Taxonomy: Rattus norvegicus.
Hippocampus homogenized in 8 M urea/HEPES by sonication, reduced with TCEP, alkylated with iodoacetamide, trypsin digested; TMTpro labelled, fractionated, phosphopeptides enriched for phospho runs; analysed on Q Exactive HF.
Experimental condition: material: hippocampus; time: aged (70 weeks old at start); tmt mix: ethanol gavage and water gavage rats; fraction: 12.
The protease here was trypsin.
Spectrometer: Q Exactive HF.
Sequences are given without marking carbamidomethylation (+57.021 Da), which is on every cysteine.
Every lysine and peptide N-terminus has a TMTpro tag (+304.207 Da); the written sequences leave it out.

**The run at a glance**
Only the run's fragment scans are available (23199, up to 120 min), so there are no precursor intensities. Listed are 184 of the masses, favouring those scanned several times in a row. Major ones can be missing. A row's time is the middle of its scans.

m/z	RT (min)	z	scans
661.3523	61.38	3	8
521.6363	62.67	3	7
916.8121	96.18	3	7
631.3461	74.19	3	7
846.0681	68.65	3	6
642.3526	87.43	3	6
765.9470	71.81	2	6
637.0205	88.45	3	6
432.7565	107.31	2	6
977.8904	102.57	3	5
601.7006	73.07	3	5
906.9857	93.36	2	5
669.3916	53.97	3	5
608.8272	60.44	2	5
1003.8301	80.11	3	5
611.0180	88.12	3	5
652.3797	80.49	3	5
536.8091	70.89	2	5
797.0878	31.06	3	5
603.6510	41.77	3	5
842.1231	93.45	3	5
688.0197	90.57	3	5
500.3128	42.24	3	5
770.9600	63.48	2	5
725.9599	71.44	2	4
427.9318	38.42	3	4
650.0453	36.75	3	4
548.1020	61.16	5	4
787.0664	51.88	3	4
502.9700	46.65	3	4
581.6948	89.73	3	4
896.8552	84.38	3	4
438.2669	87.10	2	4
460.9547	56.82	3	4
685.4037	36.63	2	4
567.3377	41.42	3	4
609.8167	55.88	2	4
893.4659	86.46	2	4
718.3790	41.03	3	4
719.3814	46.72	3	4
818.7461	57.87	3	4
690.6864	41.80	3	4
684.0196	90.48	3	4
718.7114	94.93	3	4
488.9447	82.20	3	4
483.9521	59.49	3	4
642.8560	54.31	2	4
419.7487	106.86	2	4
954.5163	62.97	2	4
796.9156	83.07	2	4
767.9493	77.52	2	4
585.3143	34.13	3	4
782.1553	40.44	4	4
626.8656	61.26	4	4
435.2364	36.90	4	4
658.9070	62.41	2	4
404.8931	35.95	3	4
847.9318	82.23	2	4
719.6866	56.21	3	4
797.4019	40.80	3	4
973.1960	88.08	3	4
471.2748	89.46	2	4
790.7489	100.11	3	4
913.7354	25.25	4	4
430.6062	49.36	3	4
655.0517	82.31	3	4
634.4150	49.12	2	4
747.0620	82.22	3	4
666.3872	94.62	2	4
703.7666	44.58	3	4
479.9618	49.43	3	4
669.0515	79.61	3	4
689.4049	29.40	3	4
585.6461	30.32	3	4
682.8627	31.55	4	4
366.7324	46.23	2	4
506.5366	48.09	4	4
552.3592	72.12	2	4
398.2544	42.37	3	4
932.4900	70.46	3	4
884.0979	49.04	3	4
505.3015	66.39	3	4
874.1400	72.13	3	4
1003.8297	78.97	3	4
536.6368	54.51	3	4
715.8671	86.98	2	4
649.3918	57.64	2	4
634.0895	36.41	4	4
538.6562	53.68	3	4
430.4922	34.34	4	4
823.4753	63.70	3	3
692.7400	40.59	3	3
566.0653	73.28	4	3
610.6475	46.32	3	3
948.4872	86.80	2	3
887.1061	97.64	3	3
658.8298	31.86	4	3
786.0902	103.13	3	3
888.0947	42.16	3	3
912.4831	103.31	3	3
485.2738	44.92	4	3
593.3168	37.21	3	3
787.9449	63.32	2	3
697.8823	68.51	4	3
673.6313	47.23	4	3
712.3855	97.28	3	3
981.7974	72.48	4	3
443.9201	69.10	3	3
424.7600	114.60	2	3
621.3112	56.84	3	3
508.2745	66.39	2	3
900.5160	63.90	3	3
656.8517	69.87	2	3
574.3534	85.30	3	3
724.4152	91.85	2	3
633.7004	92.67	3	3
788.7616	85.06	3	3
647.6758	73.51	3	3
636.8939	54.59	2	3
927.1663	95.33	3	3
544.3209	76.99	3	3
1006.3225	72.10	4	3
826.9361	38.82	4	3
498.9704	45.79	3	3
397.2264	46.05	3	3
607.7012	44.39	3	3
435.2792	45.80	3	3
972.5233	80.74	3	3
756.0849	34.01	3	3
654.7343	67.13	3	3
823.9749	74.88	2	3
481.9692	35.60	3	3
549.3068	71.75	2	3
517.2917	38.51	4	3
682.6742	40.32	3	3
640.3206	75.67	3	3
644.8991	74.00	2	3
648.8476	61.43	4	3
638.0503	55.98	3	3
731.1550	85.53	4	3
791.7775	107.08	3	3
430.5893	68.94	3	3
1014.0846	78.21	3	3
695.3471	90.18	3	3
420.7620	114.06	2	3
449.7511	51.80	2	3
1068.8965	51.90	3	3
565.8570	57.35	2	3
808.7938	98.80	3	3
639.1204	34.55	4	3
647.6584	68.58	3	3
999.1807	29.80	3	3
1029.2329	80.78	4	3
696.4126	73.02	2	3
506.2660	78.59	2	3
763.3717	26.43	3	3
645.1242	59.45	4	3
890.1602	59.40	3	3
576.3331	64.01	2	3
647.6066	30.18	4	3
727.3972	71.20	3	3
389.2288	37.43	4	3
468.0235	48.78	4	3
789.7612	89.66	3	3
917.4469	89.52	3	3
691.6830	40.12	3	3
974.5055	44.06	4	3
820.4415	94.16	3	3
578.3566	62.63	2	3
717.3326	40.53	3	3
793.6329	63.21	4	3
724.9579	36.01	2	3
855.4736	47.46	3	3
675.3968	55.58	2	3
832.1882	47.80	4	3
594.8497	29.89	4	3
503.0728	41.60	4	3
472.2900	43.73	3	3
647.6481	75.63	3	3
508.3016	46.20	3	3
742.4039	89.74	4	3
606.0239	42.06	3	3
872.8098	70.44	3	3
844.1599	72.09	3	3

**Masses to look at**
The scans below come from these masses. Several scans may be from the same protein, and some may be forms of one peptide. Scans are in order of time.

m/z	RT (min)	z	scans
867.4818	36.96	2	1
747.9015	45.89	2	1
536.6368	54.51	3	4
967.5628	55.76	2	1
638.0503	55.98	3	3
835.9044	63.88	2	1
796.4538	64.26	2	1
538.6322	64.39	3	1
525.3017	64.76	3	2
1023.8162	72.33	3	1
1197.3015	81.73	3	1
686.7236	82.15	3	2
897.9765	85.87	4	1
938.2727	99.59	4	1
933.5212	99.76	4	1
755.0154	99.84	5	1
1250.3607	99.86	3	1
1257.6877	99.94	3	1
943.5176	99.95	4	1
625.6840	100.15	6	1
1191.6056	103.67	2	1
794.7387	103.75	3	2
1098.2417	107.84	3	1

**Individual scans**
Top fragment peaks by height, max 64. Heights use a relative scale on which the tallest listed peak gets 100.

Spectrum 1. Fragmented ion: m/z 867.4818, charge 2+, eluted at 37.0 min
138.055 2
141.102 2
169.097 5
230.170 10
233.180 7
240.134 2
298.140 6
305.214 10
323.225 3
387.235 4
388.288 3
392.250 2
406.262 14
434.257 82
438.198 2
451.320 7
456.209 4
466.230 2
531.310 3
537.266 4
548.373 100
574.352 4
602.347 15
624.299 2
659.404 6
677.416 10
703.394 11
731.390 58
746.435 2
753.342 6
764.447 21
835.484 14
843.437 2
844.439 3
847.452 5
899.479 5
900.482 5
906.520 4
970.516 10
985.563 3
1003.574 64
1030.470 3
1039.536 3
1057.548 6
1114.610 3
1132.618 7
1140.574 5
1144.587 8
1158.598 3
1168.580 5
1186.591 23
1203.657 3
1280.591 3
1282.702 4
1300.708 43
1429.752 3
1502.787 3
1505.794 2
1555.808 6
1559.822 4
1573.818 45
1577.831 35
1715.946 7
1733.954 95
Fragment annotation:
  451.320 y1
  548.373 y2
  677.416 y3
  764.447 y4
  835.484 y5
  906.520 y6
  1003.574 y7
  1132.618 y8
  1203.657 y9
  1300.708 y10
  434.257 b1
  531.310 b2
  602.347 b3
  731.390 b4
  899.479 b6
  970.516 b7
  1057.548 b8
  1186.591 b9
  659.404 y3-H2O
  746.435 y4-H2O
  985.563 y7-H2O
  1114.610 y8-H2O
  1282.702 y10-H2O
  1039.536 b8-H2O
  1168.580 b9-H2O
  406.262 a1
  574.352 a3
  703.394 a4
  1158.598 a9
  1733.954 parent
  141.102 PA-CO internal
  169.097 PA internal
  240.134 PAA internal
  298.140 PAE internal
  456.209 PAASE internal
  466.230 PAEPA internal
  537.266 PAEPAA internal
  305.214 tag ion
  900.482 b6 M+1
Match: EPAEPAASEPK (near certain)

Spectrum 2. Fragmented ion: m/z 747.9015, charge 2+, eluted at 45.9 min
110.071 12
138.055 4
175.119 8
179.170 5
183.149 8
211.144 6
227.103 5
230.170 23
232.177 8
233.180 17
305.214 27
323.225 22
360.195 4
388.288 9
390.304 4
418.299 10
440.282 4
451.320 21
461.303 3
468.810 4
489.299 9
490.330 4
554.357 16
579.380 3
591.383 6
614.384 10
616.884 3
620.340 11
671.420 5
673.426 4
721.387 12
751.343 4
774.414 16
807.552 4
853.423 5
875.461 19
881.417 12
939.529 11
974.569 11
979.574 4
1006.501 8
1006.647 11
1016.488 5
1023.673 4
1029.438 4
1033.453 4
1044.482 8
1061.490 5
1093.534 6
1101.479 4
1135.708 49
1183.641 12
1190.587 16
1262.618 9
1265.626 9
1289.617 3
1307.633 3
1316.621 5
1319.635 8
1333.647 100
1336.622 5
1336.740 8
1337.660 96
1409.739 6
Fragment annotation:
  451.320 y1
  614.384 y2
  774.414 y3
  875.461 y4
  1006.501 y5
  1093.534 y6
  489.299 b2
  620.340 b3
  721.387 b4
  881.417 b5
  1044.482 b6
  461.303 a2
  853.423 a5
  1016.488 a6
  305.214 tag ion
Match: PSMTCYK (near certain)

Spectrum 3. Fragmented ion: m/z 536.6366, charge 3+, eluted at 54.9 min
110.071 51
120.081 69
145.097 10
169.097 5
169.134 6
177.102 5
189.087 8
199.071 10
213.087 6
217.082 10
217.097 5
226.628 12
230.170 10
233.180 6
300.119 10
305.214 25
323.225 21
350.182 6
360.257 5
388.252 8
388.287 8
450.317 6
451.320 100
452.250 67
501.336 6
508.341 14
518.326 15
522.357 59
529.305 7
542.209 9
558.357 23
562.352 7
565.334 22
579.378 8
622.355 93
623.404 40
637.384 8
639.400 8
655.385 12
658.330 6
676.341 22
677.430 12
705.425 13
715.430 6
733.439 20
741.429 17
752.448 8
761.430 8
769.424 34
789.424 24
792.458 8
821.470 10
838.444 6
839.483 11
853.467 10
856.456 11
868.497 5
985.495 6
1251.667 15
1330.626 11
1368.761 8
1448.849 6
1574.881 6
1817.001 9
Fragment annotation:
  451.320 y1
  522.357 y2
  623.404 y3
  752.448 y4
  839.483 y5
  452.250 b1
  565.334 b2
  622.355 b3
  769.424 b4
  856.456 b5
  985.495 b6
  821.470 y5-H2O
  501.336 b2-CH4SO
  558.357 b3-CH4SO
  705.425 b4-CH4SO
  792.458 b5-CH4SO
  838.444 b5-H2O
  741.429 a4
  189.087 SE-CO internal
  199.071 SE-H2O internal
  217.082 SE internal
  120.081 Imm-F
  305.214 tag ion
Match: M(+15.99)IGFSETAK (near certain)

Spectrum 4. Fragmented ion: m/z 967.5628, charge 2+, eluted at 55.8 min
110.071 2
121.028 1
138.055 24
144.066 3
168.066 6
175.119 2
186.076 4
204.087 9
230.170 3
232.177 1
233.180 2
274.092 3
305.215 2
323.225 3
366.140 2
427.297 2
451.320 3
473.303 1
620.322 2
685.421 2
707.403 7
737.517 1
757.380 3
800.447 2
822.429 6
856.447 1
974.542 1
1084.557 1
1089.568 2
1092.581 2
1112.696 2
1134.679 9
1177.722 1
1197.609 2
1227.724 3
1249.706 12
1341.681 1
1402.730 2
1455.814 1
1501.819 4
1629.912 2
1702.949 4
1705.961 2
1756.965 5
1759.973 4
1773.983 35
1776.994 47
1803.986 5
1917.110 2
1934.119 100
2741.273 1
Fragment annotation:
  451.320 y1
  685.421 y3
  822.429 y4
  1197.609 y7
  737.517 b1
  1112.696 b4
  1249.706 b5
  1934.119 parent
  305.215 tag ion
Match: KIFDDAYK with a sodium ion in place of a proton (+21.982 Da); the site is not settled (toss-up)

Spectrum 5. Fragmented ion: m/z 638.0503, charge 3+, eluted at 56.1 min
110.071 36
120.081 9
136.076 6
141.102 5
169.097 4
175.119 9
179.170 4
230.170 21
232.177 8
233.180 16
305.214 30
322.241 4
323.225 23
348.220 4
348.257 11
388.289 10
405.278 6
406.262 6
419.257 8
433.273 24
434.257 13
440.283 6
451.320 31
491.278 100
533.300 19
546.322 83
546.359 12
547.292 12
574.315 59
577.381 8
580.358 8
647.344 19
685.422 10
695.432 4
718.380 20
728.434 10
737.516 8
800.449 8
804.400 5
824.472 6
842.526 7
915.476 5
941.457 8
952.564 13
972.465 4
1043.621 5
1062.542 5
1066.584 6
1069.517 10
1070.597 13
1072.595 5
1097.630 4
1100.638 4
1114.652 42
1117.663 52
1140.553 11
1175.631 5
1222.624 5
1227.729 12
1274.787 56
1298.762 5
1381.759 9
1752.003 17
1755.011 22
Fragment annotation:
  451.320 y1
  685.422 y3
  800.449 y4
  915.476 y5
  1062.542 y6
  1175.631 y7
  737.516 b1
  1227.729 b5
  1298.762 b6
  120.081 Imm-F
  136.076 Imm-Y
  305.214 tag ion
Match: KIFDDAYK (very likely)

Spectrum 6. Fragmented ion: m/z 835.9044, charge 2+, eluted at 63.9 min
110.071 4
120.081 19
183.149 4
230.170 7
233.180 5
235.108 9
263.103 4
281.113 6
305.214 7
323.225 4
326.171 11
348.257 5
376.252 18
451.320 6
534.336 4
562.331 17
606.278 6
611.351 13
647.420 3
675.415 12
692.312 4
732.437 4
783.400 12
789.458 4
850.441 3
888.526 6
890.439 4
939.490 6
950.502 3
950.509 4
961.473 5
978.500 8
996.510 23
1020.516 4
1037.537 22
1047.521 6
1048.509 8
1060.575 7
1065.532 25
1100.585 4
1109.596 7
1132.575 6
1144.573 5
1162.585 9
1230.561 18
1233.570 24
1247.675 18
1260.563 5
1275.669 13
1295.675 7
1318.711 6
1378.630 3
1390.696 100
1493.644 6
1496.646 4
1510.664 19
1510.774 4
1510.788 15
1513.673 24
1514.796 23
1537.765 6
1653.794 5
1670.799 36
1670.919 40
Fragment annotation:
  281.113 y2
  606.278 y5
  850.441 b4
  978.500 b6
  1065.532 b7
  1162.585 b8
  1275.669 b9
  1390.696 b10
  1537.765 b11
  263.103 y2-H2O
  890.439 b5-NH3
  961.473 b6-NH3
  1047.521 b7-H2O
  1048.509 b7-NH3
  1144.573 b8-H2O
  950.502 a6
  1037.537 a7
  1247.675 a9
  1670.799 parent
  326.171 PLD internal
  120.081 Imm-F
  305.214 tag ion
Match: MREEGASPLDFD (near certain)

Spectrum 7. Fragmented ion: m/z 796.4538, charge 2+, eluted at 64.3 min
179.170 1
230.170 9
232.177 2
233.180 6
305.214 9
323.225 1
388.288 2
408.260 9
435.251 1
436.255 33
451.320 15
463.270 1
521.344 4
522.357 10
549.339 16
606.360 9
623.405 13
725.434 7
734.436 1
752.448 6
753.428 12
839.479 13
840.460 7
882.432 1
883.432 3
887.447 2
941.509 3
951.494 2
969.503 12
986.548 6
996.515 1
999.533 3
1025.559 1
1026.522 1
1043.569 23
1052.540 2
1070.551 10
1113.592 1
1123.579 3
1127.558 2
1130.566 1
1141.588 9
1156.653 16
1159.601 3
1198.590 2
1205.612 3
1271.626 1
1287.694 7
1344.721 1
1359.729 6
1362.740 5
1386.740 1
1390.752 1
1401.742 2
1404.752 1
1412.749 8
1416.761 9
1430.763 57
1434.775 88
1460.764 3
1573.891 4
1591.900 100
Against scan 3, this peptide measures about 15.99 Da lighter. Shared peaks include scan 3's y1, y2, y3, y4 and y5. Moved by the same mass: scan 3's b1 to 436.255, b2 to 549.339, b3 to 606.360, b4 to 753.428, b5 to 840.460.
Fragment annotation:
  451.320 y1
  522.357 y2
  623.405 y3
  752.448 y4
  839.479 y5
  986.548 y6
  1043.569 y7
  1156.653 y8
  436.255 b1
  549.339 b2
  606.360 b3
  753.428 b4
  840.460 b5
  969.503 b6
  1070.551 b7
  1141.588 b8
  734.436 y4-H2O
  1025.559 y7-H2O
  951.494 b6-H2O
  1052.540 b7-H2O
  1123.579 b8-H2O
  408.260 a1
  521.344 a2
  725.434 a4
  941.509 a6
  1113.592 a8
  1591.900 parent
  305.214 tag ion
Match: MIGFSETAK (near certain)

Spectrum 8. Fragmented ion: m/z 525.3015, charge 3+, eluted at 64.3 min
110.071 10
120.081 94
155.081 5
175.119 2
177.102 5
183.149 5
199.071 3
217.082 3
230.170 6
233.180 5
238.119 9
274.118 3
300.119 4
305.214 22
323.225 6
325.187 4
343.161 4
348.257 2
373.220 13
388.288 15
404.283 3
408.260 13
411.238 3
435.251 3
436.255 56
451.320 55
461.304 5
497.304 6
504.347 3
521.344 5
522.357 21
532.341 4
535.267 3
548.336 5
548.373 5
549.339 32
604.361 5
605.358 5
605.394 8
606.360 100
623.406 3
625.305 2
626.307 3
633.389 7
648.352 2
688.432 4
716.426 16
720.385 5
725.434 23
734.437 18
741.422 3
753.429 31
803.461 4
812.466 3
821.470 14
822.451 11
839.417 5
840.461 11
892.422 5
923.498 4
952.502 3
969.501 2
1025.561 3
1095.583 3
Compared with scan 7, this peptide measures about 18.01 Da lighter. The peaks in common include scan 7's b1, b2, b3, b4, b5, b6, y1 and y2. Shifted by that mass: scan 7's y3 to 605.394, y4 to 734.437, y5 to 821.470, y7 to 1025.561.
Fragment annotation:
  451.320 y1
  522.357 y2
  605.394 y3
  734.437 y4
  821.470 y5
  411.238 y5++
  1025.561 y7
  436.255 b1
  549.339 b2
  606.360 b3
  753.429 b4
  840.461 b5
  969.501 b6
  504.347 y2-H2O
  716.426 y4-H2O
  803.461 y5-H2O
  822.451 b5-H2O
  408.260 a1
  521.344 a2
  725.434 a4
  812.466 a5
  155.081 T(-18.01)A internal
  199.071 SE-H2O internal
  217.082 SE internal
  300.119 SET(-18.01) internal
  120.081 Imm-F
  305.214 tag ion
Match: MIGFSET(-18.01)AK (likely) or MIGFSE(-18.01)TAK (long shot)
Positional isomers that this scan does not fully resolve.

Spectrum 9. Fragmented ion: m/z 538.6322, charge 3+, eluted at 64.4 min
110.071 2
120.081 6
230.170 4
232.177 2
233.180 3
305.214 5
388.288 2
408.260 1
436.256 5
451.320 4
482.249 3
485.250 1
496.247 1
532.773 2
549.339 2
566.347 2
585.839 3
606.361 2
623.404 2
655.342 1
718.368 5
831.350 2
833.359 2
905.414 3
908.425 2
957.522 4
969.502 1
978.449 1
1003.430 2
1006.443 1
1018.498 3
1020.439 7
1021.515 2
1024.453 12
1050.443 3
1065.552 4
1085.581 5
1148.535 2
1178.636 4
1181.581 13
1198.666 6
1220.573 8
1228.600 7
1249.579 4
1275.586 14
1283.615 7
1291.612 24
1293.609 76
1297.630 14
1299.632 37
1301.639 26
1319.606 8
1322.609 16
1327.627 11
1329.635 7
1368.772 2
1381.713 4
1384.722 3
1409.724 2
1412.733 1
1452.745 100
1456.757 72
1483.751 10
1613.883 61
Fragment annotation:
  451.320 y1
  623.404 y3
  1065.552 y7
  1178.636 y8
  436.256 b1
  549.339 b2
  606.361 b3
  408.260 a1
  1613.883 parent
  120.081 Imm-F
  305.214 tag ion
Match: MIGFSETAK + a sodium ion in place of a proton (+21.982 Da) (site open) (toss-up)

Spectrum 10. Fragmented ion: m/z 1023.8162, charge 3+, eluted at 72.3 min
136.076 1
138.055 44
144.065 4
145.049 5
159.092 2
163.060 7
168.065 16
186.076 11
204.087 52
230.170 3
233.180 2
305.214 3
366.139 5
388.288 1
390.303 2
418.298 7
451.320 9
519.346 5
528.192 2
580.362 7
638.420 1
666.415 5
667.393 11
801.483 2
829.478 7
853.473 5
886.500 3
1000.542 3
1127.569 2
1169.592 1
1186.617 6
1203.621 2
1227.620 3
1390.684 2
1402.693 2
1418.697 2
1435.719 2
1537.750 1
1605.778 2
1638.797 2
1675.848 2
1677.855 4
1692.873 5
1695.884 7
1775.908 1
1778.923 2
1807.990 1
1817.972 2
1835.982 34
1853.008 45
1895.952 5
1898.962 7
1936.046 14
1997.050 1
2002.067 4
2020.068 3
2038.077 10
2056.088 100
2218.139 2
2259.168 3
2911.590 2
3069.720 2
Fragment annotation:
  451.320 y1
  580.362 y2
  667.393 y3
  853.473 y4
  1435.719 y9
  418.298 b1
  519.346 b2
  666.415 b3
  829.478 b4
  886.500 b5
  1000.542 b6
  1186.617 b7
  1402.693 b9
  1418.697 y9-NH3
  1169.592 b7-NH3
  390.303 a1
  638.420 a3
  801.483 a4
  138.055 HexNAc fragment oxonium
  144.065 HexNAc fragment oxonium
  168.065 HexNAc-2H2O oxonium
  186.076 HexNAc-H2O oxonium
  204.087 HexNAc oxonium
  366.139 HexHexNAc oxonium
  528.192 Hex2HexNAc oxonium
  1853.008 Y0
  2056.088 Y1
  2259.168 Y2
  136.076 Imm-Y
  159.092 Imm-W
  305.214 tag ion
Match: LTFYGN(+1216.42)WSEK (very likely)

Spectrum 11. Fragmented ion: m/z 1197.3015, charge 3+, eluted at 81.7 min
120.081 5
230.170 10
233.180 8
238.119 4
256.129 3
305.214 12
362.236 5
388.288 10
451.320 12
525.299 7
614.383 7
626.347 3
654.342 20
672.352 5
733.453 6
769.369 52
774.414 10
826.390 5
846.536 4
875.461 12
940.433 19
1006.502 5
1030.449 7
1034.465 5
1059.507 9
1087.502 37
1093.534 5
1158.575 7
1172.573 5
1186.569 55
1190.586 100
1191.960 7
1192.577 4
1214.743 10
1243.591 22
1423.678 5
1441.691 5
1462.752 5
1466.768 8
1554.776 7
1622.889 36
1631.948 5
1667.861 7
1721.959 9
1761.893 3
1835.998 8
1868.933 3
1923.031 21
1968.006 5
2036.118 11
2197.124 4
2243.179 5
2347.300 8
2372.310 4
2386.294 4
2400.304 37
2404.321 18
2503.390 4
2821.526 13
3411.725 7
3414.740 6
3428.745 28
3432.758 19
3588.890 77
Relative to scan 2, this peptide measures about 2095.09 Da heavier. Shared peaks include that scan's y1, y2, y3, y4, y5 and y6.
Fragment annotation:
  451.320 y1
  614.383 y2
  774.414 y3
  875.461 y4
  1006.502 y5
  1093.534 y6
  1190.586 y7
  1622.889 y8
  1721.959 y9
  1835.998 y10
  1923.031 y11
  2036.118 y12
  2347.300 y15
  2404.321 y16
  2503.390 y17
  2821.526 y20
  362.236 b1
  525.299 b2
  654.342 b3
  769.369 b4
  826.390 b5
  940.433 b6
  1087.502 b7
  1186.569 b8
  1243.591 b9
  1441.691 b11
  1554.776 b12
  1667.861 b13
  1868.933 b15
  1968.006 b16
  2400.304 b17
  1172.573 y7-H2O
  2386.294 y16-H2O
  1423.678 b11-H2O
  626.347 a3
  1059.507 a7
  1158.575 a8
  2372.310 a17
  238.119 GPT-H2O internal
  256.129 GPT internal
  733.453 SNVK internal
  120.081 Imm-F
  305.214 tag ion
Match: GYEN(+0.98)GNFVGPTIISNVKPSMTCYK (near certain)

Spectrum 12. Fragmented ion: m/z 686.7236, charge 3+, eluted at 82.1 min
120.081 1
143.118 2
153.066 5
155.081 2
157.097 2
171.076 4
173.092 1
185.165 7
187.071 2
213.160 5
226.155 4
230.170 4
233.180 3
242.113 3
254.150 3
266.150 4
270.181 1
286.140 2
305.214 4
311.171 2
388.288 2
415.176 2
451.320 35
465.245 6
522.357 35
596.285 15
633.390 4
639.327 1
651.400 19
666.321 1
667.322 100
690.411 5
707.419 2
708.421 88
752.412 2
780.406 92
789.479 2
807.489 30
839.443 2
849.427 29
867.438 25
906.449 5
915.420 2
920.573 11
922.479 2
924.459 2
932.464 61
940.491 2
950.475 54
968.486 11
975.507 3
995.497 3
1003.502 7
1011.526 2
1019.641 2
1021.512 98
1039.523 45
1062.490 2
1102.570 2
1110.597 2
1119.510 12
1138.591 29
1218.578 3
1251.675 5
Fragment annotation:
  451.320 y1
  522.357 y2
  651.400 y3
  708.421 y4
  807.489 y5
  920.573 y6
  1019.641 y7
  465.245 b1
  596.285 b2
  667.322 b3
  780.406 b4
  867.438 b5
  968.486 b6
  1039.523 b7
  1138.591 b8
  1251.675 b9
  633.390 y3-H2O
  690.411 y4-H2O
  789.479 y5-H2O
  849.427 b5-H2O
  950.475 b6-H2O
  1021.512 b7-H2O
  639.327 a3
  752.412 a4
  839.443 a5
  940.491 a6
  1011.526 a7
  1110.597 a8
  155.081 TA-H2O internal
  157.097 VG internal
  173.092 TA internal
  185.165 VL-CO internal
  187.071 GE internal
  213.160 VL internal
  270.181 LVG internal
  286.140 VGE internal
  305.214 tag ion
Match: CMALSTAVLVGEAK (near certain)

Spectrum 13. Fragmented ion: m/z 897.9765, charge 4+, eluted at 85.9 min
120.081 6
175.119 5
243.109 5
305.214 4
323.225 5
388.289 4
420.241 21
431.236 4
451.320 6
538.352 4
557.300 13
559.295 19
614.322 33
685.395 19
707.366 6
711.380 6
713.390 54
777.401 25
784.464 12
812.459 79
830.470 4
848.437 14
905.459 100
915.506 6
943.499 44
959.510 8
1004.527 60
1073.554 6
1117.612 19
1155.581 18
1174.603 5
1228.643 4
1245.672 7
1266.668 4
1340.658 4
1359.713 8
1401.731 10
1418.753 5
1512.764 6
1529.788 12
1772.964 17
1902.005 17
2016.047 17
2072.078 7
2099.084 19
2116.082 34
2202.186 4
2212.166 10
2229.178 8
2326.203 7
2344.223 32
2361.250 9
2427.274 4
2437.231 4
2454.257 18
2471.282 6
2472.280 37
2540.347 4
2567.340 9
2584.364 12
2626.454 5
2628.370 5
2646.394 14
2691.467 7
Fragment annotation:
  175.119 y1
  431.236 y4
  559.295 y6
  777.401 y8
  848.437 y9
  905.459 y10
  1004.527 y11
  1117.612 y12
  1245.672 y13
  1359.713 y14
  2646.394 y23
  959.510 y25+++
  420.241 b1
  557.300 b2
  614.322 b3
  713.390 b4
  812.459 b5
  943.499 b6
  1155.581 b8
  1340.658 b10
  1772.964 b11
  1902.005 b12
  2016.047 b13
  2344.223 b16
  2472.280 b17
  1228.643 y13-NH3
  1266.668 y22-NH3++
  2628.370 y23-H2O
  2099.084 b14-H2O
  2212.166 b15-H2O
  2326.203 b16-H2O
  2454.257 b17-H2O
  2567.340 b18-H2O
  685.395 a4
  784.464 a5
  915.506 a6
  243.109 NQ internal
  830.470 PDANK internal
  120.081 Imm-F
  305.214 tag ion
Match: N(+0.98)HGVVMPDANKENTLNQLVGAAFGAAGQR (near certain)

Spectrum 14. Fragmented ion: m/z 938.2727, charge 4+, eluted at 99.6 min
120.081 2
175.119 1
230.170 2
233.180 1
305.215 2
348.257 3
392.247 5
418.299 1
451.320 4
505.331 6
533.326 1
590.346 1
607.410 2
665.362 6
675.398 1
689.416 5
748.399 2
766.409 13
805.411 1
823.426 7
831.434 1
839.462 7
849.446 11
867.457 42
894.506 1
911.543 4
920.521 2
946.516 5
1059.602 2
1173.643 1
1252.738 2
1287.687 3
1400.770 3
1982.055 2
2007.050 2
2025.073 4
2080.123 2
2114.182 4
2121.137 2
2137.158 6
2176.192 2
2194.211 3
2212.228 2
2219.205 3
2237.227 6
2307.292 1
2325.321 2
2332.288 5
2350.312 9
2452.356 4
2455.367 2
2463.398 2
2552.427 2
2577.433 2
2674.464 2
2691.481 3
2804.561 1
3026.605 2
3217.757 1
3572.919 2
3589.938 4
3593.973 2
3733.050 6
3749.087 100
Fragment annotation:
  175.119 y1
  911.543 y8
  1252.738 y11
  2137.158 y19
  418.299 b1
  533.326 b2
  590.346 b3
  689.416 b4
  946.516 b6
  1059.602 b7
  1173.643 b8
  1287.687 b9
  1400.770 b10
  2007.050 y18-NH3
  2219.205 y20-NH3
  2332.288 y21-NH3
  505.331 a2
  3749.087 parent
  305.215 tag ion
Match: IDGVEQLNNILVIGMTNRPDLIDEALLRPGR picked at isotope +1 (very likely)

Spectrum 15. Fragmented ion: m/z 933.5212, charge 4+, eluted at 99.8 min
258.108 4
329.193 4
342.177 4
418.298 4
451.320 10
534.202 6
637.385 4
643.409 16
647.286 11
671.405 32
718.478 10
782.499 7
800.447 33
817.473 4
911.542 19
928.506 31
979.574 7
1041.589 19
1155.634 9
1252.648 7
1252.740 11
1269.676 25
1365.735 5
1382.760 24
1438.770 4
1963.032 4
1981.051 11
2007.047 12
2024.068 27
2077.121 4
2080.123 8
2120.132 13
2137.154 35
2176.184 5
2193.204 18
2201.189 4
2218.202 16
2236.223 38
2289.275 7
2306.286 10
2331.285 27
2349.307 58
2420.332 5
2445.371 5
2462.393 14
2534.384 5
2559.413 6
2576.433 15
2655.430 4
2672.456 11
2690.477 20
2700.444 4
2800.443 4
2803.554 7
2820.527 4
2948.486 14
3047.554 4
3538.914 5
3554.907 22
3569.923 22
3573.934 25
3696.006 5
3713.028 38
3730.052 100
Fragment annotation:
  329.193 y3
  782.499 y7
  911.542 y8
  1252.740 y11
  2024.068 y18
  2137.154 y19
  2236.223 y20
  2349.307 y21
  2462.393 y22
  2576.433 y23
  2690.477 y24
  2803.554 y25
  418.298 b1
  671.405 b4
  800.447 b5
  928.506 b6
  1041.589 b7
  1155.634 b8
  1269.676 b9
  1382.760 b10
  2820.527 b23
  2007.047 y18-NH3
  2120.132 y19-NH3
  2218.202 y20-H2O
  2331.285 y21-H2O
  2445.371 y22-NH3
  2559.413 y23-NH3
  2672.456 y24-H2O
  1252.648 b9-NH3
  1365.735 b10-NH3
  3538.914 b30-H2O
  643.409 a4
  258.108 EQ internal
  342.177 LNN internal
Match: ID(-18.01)GVEQLNNILVIGMTNRPDLIDEALLRPGR (very likely)

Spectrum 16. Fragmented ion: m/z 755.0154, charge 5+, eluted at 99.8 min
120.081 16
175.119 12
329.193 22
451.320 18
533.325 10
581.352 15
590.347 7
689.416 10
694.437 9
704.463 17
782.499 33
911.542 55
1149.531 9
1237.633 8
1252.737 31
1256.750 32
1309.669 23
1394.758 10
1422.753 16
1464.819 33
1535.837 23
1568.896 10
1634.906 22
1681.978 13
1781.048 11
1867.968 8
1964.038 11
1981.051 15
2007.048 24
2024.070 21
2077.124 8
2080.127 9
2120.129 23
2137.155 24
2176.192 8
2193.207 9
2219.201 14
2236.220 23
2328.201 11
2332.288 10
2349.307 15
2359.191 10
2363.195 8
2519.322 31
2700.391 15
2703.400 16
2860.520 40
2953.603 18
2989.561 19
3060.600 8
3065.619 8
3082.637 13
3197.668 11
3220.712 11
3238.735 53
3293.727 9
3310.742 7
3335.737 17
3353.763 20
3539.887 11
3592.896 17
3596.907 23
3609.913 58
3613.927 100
Compared with scan 15, this peptide measures about 39.98 Da heavier. The peaks in common include scan 15's y3, y7, y8, y11, y18, y19, y20 and y21. Shifted by that mass: scan 15's b9 to 1309.669, b10 to 1422.753, b23 to 2860.520.
Fragment annotation:
  175.119 y1
  329.193 y3
  782.499 y7
  911.542 y8
  1252.737 y11
  1464.819 y13
  2024.070 y18
  2137.155 y19
  2236.220 y20
  2349.307 y21
  3082.637 y27
  3238.735 y29
  3353.763 y30
  533.325 b2
  590.347 b3
  689.416 b4
  1309.669 b9
  1422.753 b10
  1535.837 b11
  1634.906 b12
  2519.322 b20
  2860.520 b23
  2989.561 b24
  3060.600 b25
  581.352 y5-NH3
  694.437 y6-NH3
  2007.048 y18-NH3
  2120.129 y19-NH3
  2219.201 y20-NH3
  2332.288 y21-NH3
  3065.619 y27-NH3
  3220.712 y29-H2O
  3335.737 y30-H2O
  1394.758 a10
Match: IDGVEQLNNILVIGMTNRPDLIDEALLRPGR with a sodium ion in place of a proton (+21.982 Da) (unlocalised) (very likely)

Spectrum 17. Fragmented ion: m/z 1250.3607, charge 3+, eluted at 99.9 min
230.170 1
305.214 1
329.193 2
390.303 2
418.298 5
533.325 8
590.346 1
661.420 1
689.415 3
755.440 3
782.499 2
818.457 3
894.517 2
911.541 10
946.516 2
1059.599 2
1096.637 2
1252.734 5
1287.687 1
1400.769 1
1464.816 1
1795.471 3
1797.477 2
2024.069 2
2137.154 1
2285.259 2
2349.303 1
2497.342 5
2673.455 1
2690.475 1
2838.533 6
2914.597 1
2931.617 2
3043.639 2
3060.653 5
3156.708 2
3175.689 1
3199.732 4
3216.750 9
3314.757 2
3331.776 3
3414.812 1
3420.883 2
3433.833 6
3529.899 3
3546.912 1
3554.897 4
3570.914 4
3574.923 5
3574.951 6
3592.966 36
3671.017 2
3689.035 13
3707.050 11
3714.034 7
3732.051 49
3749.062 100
Relative to scan 15, the neutral mass is about 18.00 Da heavier. Shared peaks include that scan's y3, y7, y8, y11, y18, y19, y21 and y24. Moved by the same mass: that scan's b4 to 689.415, b5 to 818.457, b6 to 946.516, b7 to 1059.599, b9 to 1287.687.
Fragment annotation:
  329.193 y3
  782.499 y7
  911.541 y8
  1252.734 y11
  1464.816 y13
  2024.069 y18
  2137.154 y19
  2349.303 y21
  2690.475 y24
  2931.617 y26
  3060.653 y27
  3216.750 y29
  3331.776 y30
  418.298 b1
  533.325 b2
  590.346 b3
  689.415 b4
  818.457 b5
  946.516 b6
  1059.599 b7
  1287.687 b9
  1400.769 b10
  2285.259 b18
  2497.342 b20
  2838.533 b23
  3420.883 b28
  3574.951 b30
  894.517 y8-NH3
  2673.455 y24-NH3
  2914.597 y26-NH3
  3043.639 y27-NH3
  3199.732 y29-NH3
  3314.757 y30-NH3
  390.303 a1
  661.420 a4
  3749.062 parent
  305.214 tag ion
Match: IDGVEQLNNILVIGMTNRPDLIDEALLRPGR (near certain)

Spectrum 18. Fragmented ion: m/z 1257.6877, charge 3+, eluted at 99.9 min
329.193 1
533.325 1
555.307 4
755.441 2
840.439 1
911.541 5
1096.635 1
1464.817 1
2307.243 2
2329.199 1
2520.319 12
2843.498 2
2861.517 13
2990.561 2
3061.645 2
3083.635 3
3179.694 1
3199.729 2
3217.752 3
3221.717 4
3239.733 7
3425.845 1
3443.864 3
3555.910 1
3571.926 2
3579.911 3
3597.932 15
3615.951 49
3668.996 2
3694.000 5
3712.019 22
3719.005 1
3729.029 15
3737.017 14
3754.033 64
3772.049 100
Fragment annotation:
  329.193 y3
  911.541 y8
  1464.817 y13
  533.325 b2
  840.439 b5
  2307.243 b18
  3221.717 y29-NH3
  2843.498 b23-NH3
  3425.845 b28-NH3
  3579.911 b30-NH3
Match: IDGVEQLNNILVIGMTNRPDLIDEALLRPGR with a sodium ion in place of a proton (+21.982 Da); the site is not settled (toss-up)

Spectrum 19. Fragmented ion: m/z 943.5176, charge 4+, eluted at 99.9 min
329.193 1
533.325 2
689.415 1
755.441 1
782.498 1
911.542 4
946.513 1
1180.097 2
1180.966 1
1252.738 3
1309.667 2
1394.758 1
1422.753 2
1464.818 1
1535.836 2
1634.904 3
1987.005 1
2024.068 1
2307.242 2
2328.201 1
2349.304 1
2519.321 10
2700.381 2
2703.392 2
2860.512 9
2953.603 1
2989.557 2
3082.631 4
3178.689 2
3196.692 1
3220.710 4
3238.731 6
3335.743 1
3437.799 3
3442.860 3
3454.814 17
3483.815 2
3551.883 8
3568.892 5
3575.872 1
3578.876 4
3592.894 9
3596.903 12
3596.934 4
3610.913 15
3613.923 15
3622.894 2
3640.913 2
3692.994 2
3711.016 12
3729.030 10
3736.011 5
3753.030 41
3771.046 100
Same neutral mass and time as scan 16, whose y7, y8, y11, y13, y18, y21, y27 and y29 recur. So this is probably the same peptide, though this scan can't settle it alone.
Fragment annotation: none made
Match: none found

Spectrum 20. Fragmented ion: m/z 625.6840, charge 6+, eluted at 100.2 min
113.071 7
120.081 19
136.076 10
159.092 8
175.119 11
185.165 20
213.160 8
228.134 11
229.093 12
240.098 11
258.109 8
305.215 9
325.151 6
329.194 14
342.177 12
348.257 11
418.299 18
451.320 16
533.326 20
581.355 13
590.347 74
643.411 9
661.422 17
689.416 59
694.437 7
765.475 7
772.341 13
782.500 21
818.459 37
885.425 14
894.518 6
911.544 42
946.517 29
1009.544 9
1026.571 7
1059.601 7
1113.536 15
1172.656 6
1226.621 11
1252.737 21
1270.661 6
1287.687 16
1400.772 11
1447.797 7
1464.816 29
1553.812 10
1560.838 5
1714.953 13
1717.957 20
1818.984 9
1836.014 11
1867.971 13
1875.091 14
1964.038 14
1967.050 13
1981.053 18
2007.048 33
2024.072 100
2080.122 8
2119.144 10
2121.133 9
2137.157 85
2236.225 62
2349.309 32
The same neutral mass as scan 17, at another charge and at about the same time. Shared peaks include scan 17's y3, y7, y8, y11, y13, y18, y19 and y21.
Fragment annotation:
  175.119 y1
  329.194 y3
  782.500 y7
  911.544 y8
  1026.571 y9
  1252.737 y11
  1464.816 y13
  1836.014 y16
  1967.050 y17
  2024.072 y18
  2137.157 y19
  2236.225 y20
  2349.309 y21
  418.299 b1
  533.326 b2
  590.347 b3
  689.416 b4
  818.459 b5
  946.517 b6
  1059.601 b7
  1287.687 b9
  1400.772 b10
  581.355 y5-NH3
  694.437 y6-NH3
  765.475 y7-NH3
  894.518 y8-NH3
  1009.544 y9-NH3
  1447.797 y13-NH3
  1818.984 y16-NH3
  2007.048 y18-NH3
  2119.144 y19-H2O
  1270.661 b9-NH3
  661.422 a4
  185.165 LV-CO internal
  213.160 LV internal
  228.134 LN internal
  229.093 NN internal
  240.098 EQ-H2O internal
  258.109 EQ internal
  342.177 LNN internal
  305.215 tag ion
Match: IDGVEQLNNILVIGMTNRPDLIDEALLRPGR (near certain)

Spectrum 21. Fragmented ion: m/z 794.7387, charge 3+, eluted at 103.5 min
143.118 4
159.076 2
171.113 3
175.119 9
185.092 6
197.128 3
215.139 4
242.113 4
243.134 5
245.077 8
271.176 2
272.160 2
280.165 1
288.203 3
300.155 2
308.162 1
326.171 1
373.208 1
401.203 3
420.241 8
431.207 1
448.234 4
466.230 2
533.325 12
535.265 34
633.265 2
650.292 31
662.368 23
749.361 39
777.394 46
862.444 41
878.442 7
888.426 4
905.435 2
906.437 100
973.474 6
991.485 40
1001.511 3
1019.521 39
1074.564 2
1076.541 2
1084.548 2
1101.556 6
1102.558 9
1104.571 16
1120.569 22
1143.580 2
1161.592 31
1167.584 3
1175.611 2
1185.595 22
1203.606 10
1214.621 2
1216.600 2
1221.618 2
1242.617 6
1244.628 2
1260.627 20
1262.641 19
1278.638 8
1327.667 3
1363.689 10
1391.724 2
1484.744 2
Fragment annotation:
  175.119 y1
  288.203 y2
  448.234 y3
  535.265 y4
  650.292 y5
  749.361 y6
  862.444 y7
  991.485 y8
  1104.571 y9
  1161.592 y10
  1262.641 y11
  1363.689 y12
  420.241 b1
  533.325 b2
  662.368 b3
  777.394 b4
  906.437 b5
  1019.521 b6
  1120.569 b7
  1221.618 b8
  1278.638 b9
  1391.724 b10
  271.176 y2-NH3
  431.207 y3-NH3
  633.265 y5-NH3
  973.474 y8-H2O
  1143.580 y10-H2O
  1244.628 y11-H2O
  888.426 b5-H2O
  1001.511 b6-H2O
  1102.558 b7-H2O
  1203.606 b8-H2O
  1260.627 b9-H2O
  878.442 a5
  143.118 GL-CO internal
  159.076 TG internal
  171.113 GL internal
  197.128 LT-H2O internal
  215.139 LT internal
  243.134 IE internal
  245.077 ED internal
  272.160 TGL internal
  300.155 GLE internal
  373.208 LTTG internal
  401.203 TGLE internal
Match: DIEDELTTGLELVDSCIR (near certain)

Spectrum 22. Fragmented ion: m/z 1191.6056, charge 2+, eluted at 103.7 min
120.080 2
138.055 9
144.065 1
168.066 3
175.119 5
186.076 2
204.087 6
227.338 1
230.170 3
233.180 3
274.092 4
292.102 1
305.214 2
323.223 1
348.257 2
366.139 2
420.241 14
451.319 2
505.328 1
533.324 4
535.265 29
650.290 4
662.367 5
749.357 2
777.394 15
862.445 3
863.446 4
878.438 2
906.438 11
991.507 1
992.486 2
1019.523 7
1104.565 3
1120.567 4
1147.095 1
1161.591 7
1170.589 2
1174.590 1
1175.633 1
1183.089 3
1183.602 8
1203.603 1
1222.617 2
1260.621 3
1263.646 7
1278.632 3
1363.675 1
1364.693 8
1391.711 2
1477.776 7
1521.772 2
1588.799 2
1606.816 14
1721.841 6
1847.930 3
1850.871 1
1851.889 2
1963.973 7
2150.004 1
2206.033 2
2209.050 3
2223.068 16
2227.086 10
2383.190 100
The same neutral mass as scan 21, at another charge and at about the same time. The peaks in common include that scan's y1, y4, y5, y6, y7, y9, y10 and y12.
Fragment annotation:
  175.119 y1
  535.265 y4
  650.290 y5
  749.357 y6
  862.445 y7
  1104.565 y9
  1161.591 y10
  1363.675 y12
  420.241 b1
  533.324 b2
  662.367 b3
  777.394 b4
  906.438 b5
  1019.523 b6
  1120.567 b7
  1278.632 b9
  1391.711 b10
  1847.930 b14
  1588.799 y14-NH3
  1203.603 b8-H2O
  1260.621 b9-H2O
  505.328 a2
  878.438 a5
  1183.089 parent-NH3++
  305.214 tag ion
Match: DIEDELTTGLELVDSCIR (near certain)

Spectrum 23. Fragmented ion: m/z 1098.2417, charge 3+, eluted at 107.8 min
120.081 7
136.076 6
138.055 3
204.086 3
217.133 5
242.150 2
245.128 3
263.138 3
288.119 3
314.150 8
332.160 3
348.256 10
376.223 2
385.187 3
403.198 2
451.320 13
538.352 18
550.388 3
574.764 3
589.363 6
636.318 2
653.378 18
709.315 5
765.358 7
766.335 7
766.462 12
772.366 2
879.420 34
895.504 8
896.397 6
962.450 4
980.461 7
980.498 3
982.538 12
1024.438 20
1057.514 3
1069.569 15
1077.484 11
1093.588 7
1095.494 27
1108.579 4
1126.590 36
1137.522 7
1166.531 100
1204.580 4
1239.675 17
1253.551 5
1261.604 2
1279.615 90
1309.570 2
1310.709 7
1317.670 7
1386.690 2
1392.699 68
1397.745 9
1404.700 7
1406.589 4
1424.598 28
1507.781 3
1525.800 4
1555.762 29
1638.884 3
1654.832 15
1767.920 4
Fragment annotation:
  451.320 y1
  538.352 y2
  653.378 y3
  766.462 y4
  895.504 y5
  982.538 y6
  1069.569 y7
  1126.590 y8
  1239.675 y9
  1310.709 y10
  1397.745 y11
  1525.800 y12
  1638.884 y13
  709.315 b3
  766.335 b4
  879.420 b5
  980.461 b6
  1095.494 b7
  1166.531 b8
  1279.615 b9
  1392.699 b10
  1555.762 b11
  1654.832 b12
  1767.920 b13
  1108.579 y8-H2O
  1507.781 y12-H2O
  962.450 b6-H2O
  1077.484 b7-H2O
  1261.604 b9-H2O
  242.150 IQ internal
  263.138 YV internal
  288.119 TDA internal
  376.223 LYV internal
  136.076 Imm-Y
Match: ECDGLTDALLYVIQSALGSSEIDSK (near certain)

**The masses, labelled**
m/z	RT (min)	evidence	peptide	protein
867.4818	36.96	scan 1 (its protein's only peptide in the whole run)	EPAEPAASEPK	Pdlim4 (rests on one peptide)
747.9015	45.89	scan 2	PSMTCYK	Aldh6a1
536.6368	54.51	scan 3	M(+15.99)IGFSETAK	Nsf
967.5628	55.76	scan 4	KIFDDAYK plus a sodium ion in place of a proton (+21.982 Da), site not determined (only a guess)	Nsf, if the peptide is right
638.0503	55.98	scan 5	KIFDDAYK	Nsf
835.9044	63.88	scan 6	MREEGASPLDFD	Nsf
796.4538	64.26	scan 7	MIGFSETAK	Nsf
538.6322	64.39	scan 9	MIGFSETAK and a sodium ion in place of a proton (+21.982 Da), position not fixed by the fragments (only a guess)	Nsf, if the peptide is right
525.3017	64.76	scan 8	MIGFSET(-18.01)AK (site uncertain)	Nsf
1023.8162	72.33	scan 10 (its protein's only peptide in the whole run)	LTFYGN(+1216.42)WSEK	Spon1 (rests on one peptide)
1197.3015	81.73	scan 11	GYEN(+0.98)GNFVGPTIISNVKPSMTCYK	Aldh6a1
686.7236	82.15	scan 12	CMALSTAVLVGEAK	Aldh6a1
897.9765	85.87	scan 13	N(+0.98)HGVVMPDANKENTLNQLVGAAFGAAGQR	Aldh6a1
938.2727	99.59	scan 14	IDGVEQLNNILVIGMTNRPDLIDEALLRPGR picked at isotope +1	Nsf
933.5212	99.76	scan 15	ID(-18.01)GVEQLNNILVIGMTNRPDLIDEALLRPGR	Nsf
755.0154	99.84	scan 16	IDGVEQLNNILVIGMTNRPDLIDEALLRPGR with a sodium ion in place of a proton (+21.982 Da); the site is not settled	Nsf
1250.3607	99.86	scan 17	IDGVEQLNNILVIGMTNRPDLIDEALLRPGR	Nsf
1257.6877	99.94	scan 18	IDGVEQLNNILVIGMTNRPDLIDEALLRPGR with a sodium ion in place of a proton (+21.982 Da) (unlocalised) (only a guess)	Nsf, if the peptide is right
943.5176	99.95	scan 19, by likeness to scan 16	IDGVEQLNNILVIGMTNRPDLIDEALLRPGR with a sodium ion in place of a proton (+21.982 Da); the site is not settled	Nsf
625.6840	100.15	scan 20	IDGVEQLNNILVIGMTNRPDLIDEALLRPGR	Nsf
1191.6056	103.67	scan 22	DIEDELTTGLELVDSCIR	Ctnnd2
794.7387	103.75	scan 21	DIEDELTTGLELVDSCIR	Ctnnd2
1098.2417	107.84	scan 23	ECDGLTDALLYVIQSALGSSEIDSK	Ctnnd2

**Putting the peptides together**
- Scans 2, 11, 12 and 13: 4 peptides of Methylmalonate-semialdehyde/malonate-semialdehyde dehydrogenase [acylating], mitochondrial (Aldh6a1, Q02253). These scans cover residues 288-330 and 392-415 of its 535 residues.
- Scans 3, 5, 6, 7, 8, 14, 15, 16, 17 and 20: 4 peptides of Vesicle-fusing ATPase (Nsf, Q9QUL6). These scans cover residues 358-388, 573-581, 587-594 and 733-744 of its 744 residues. Scans 4, 9 and 18 may belong here too.
- Scans 21, 22 and 23: 2 peptides of Catenin delta 2 (Ctnnd2, F1M787). These scans cover residues 112-129 and 732-756 of its 1247 residues.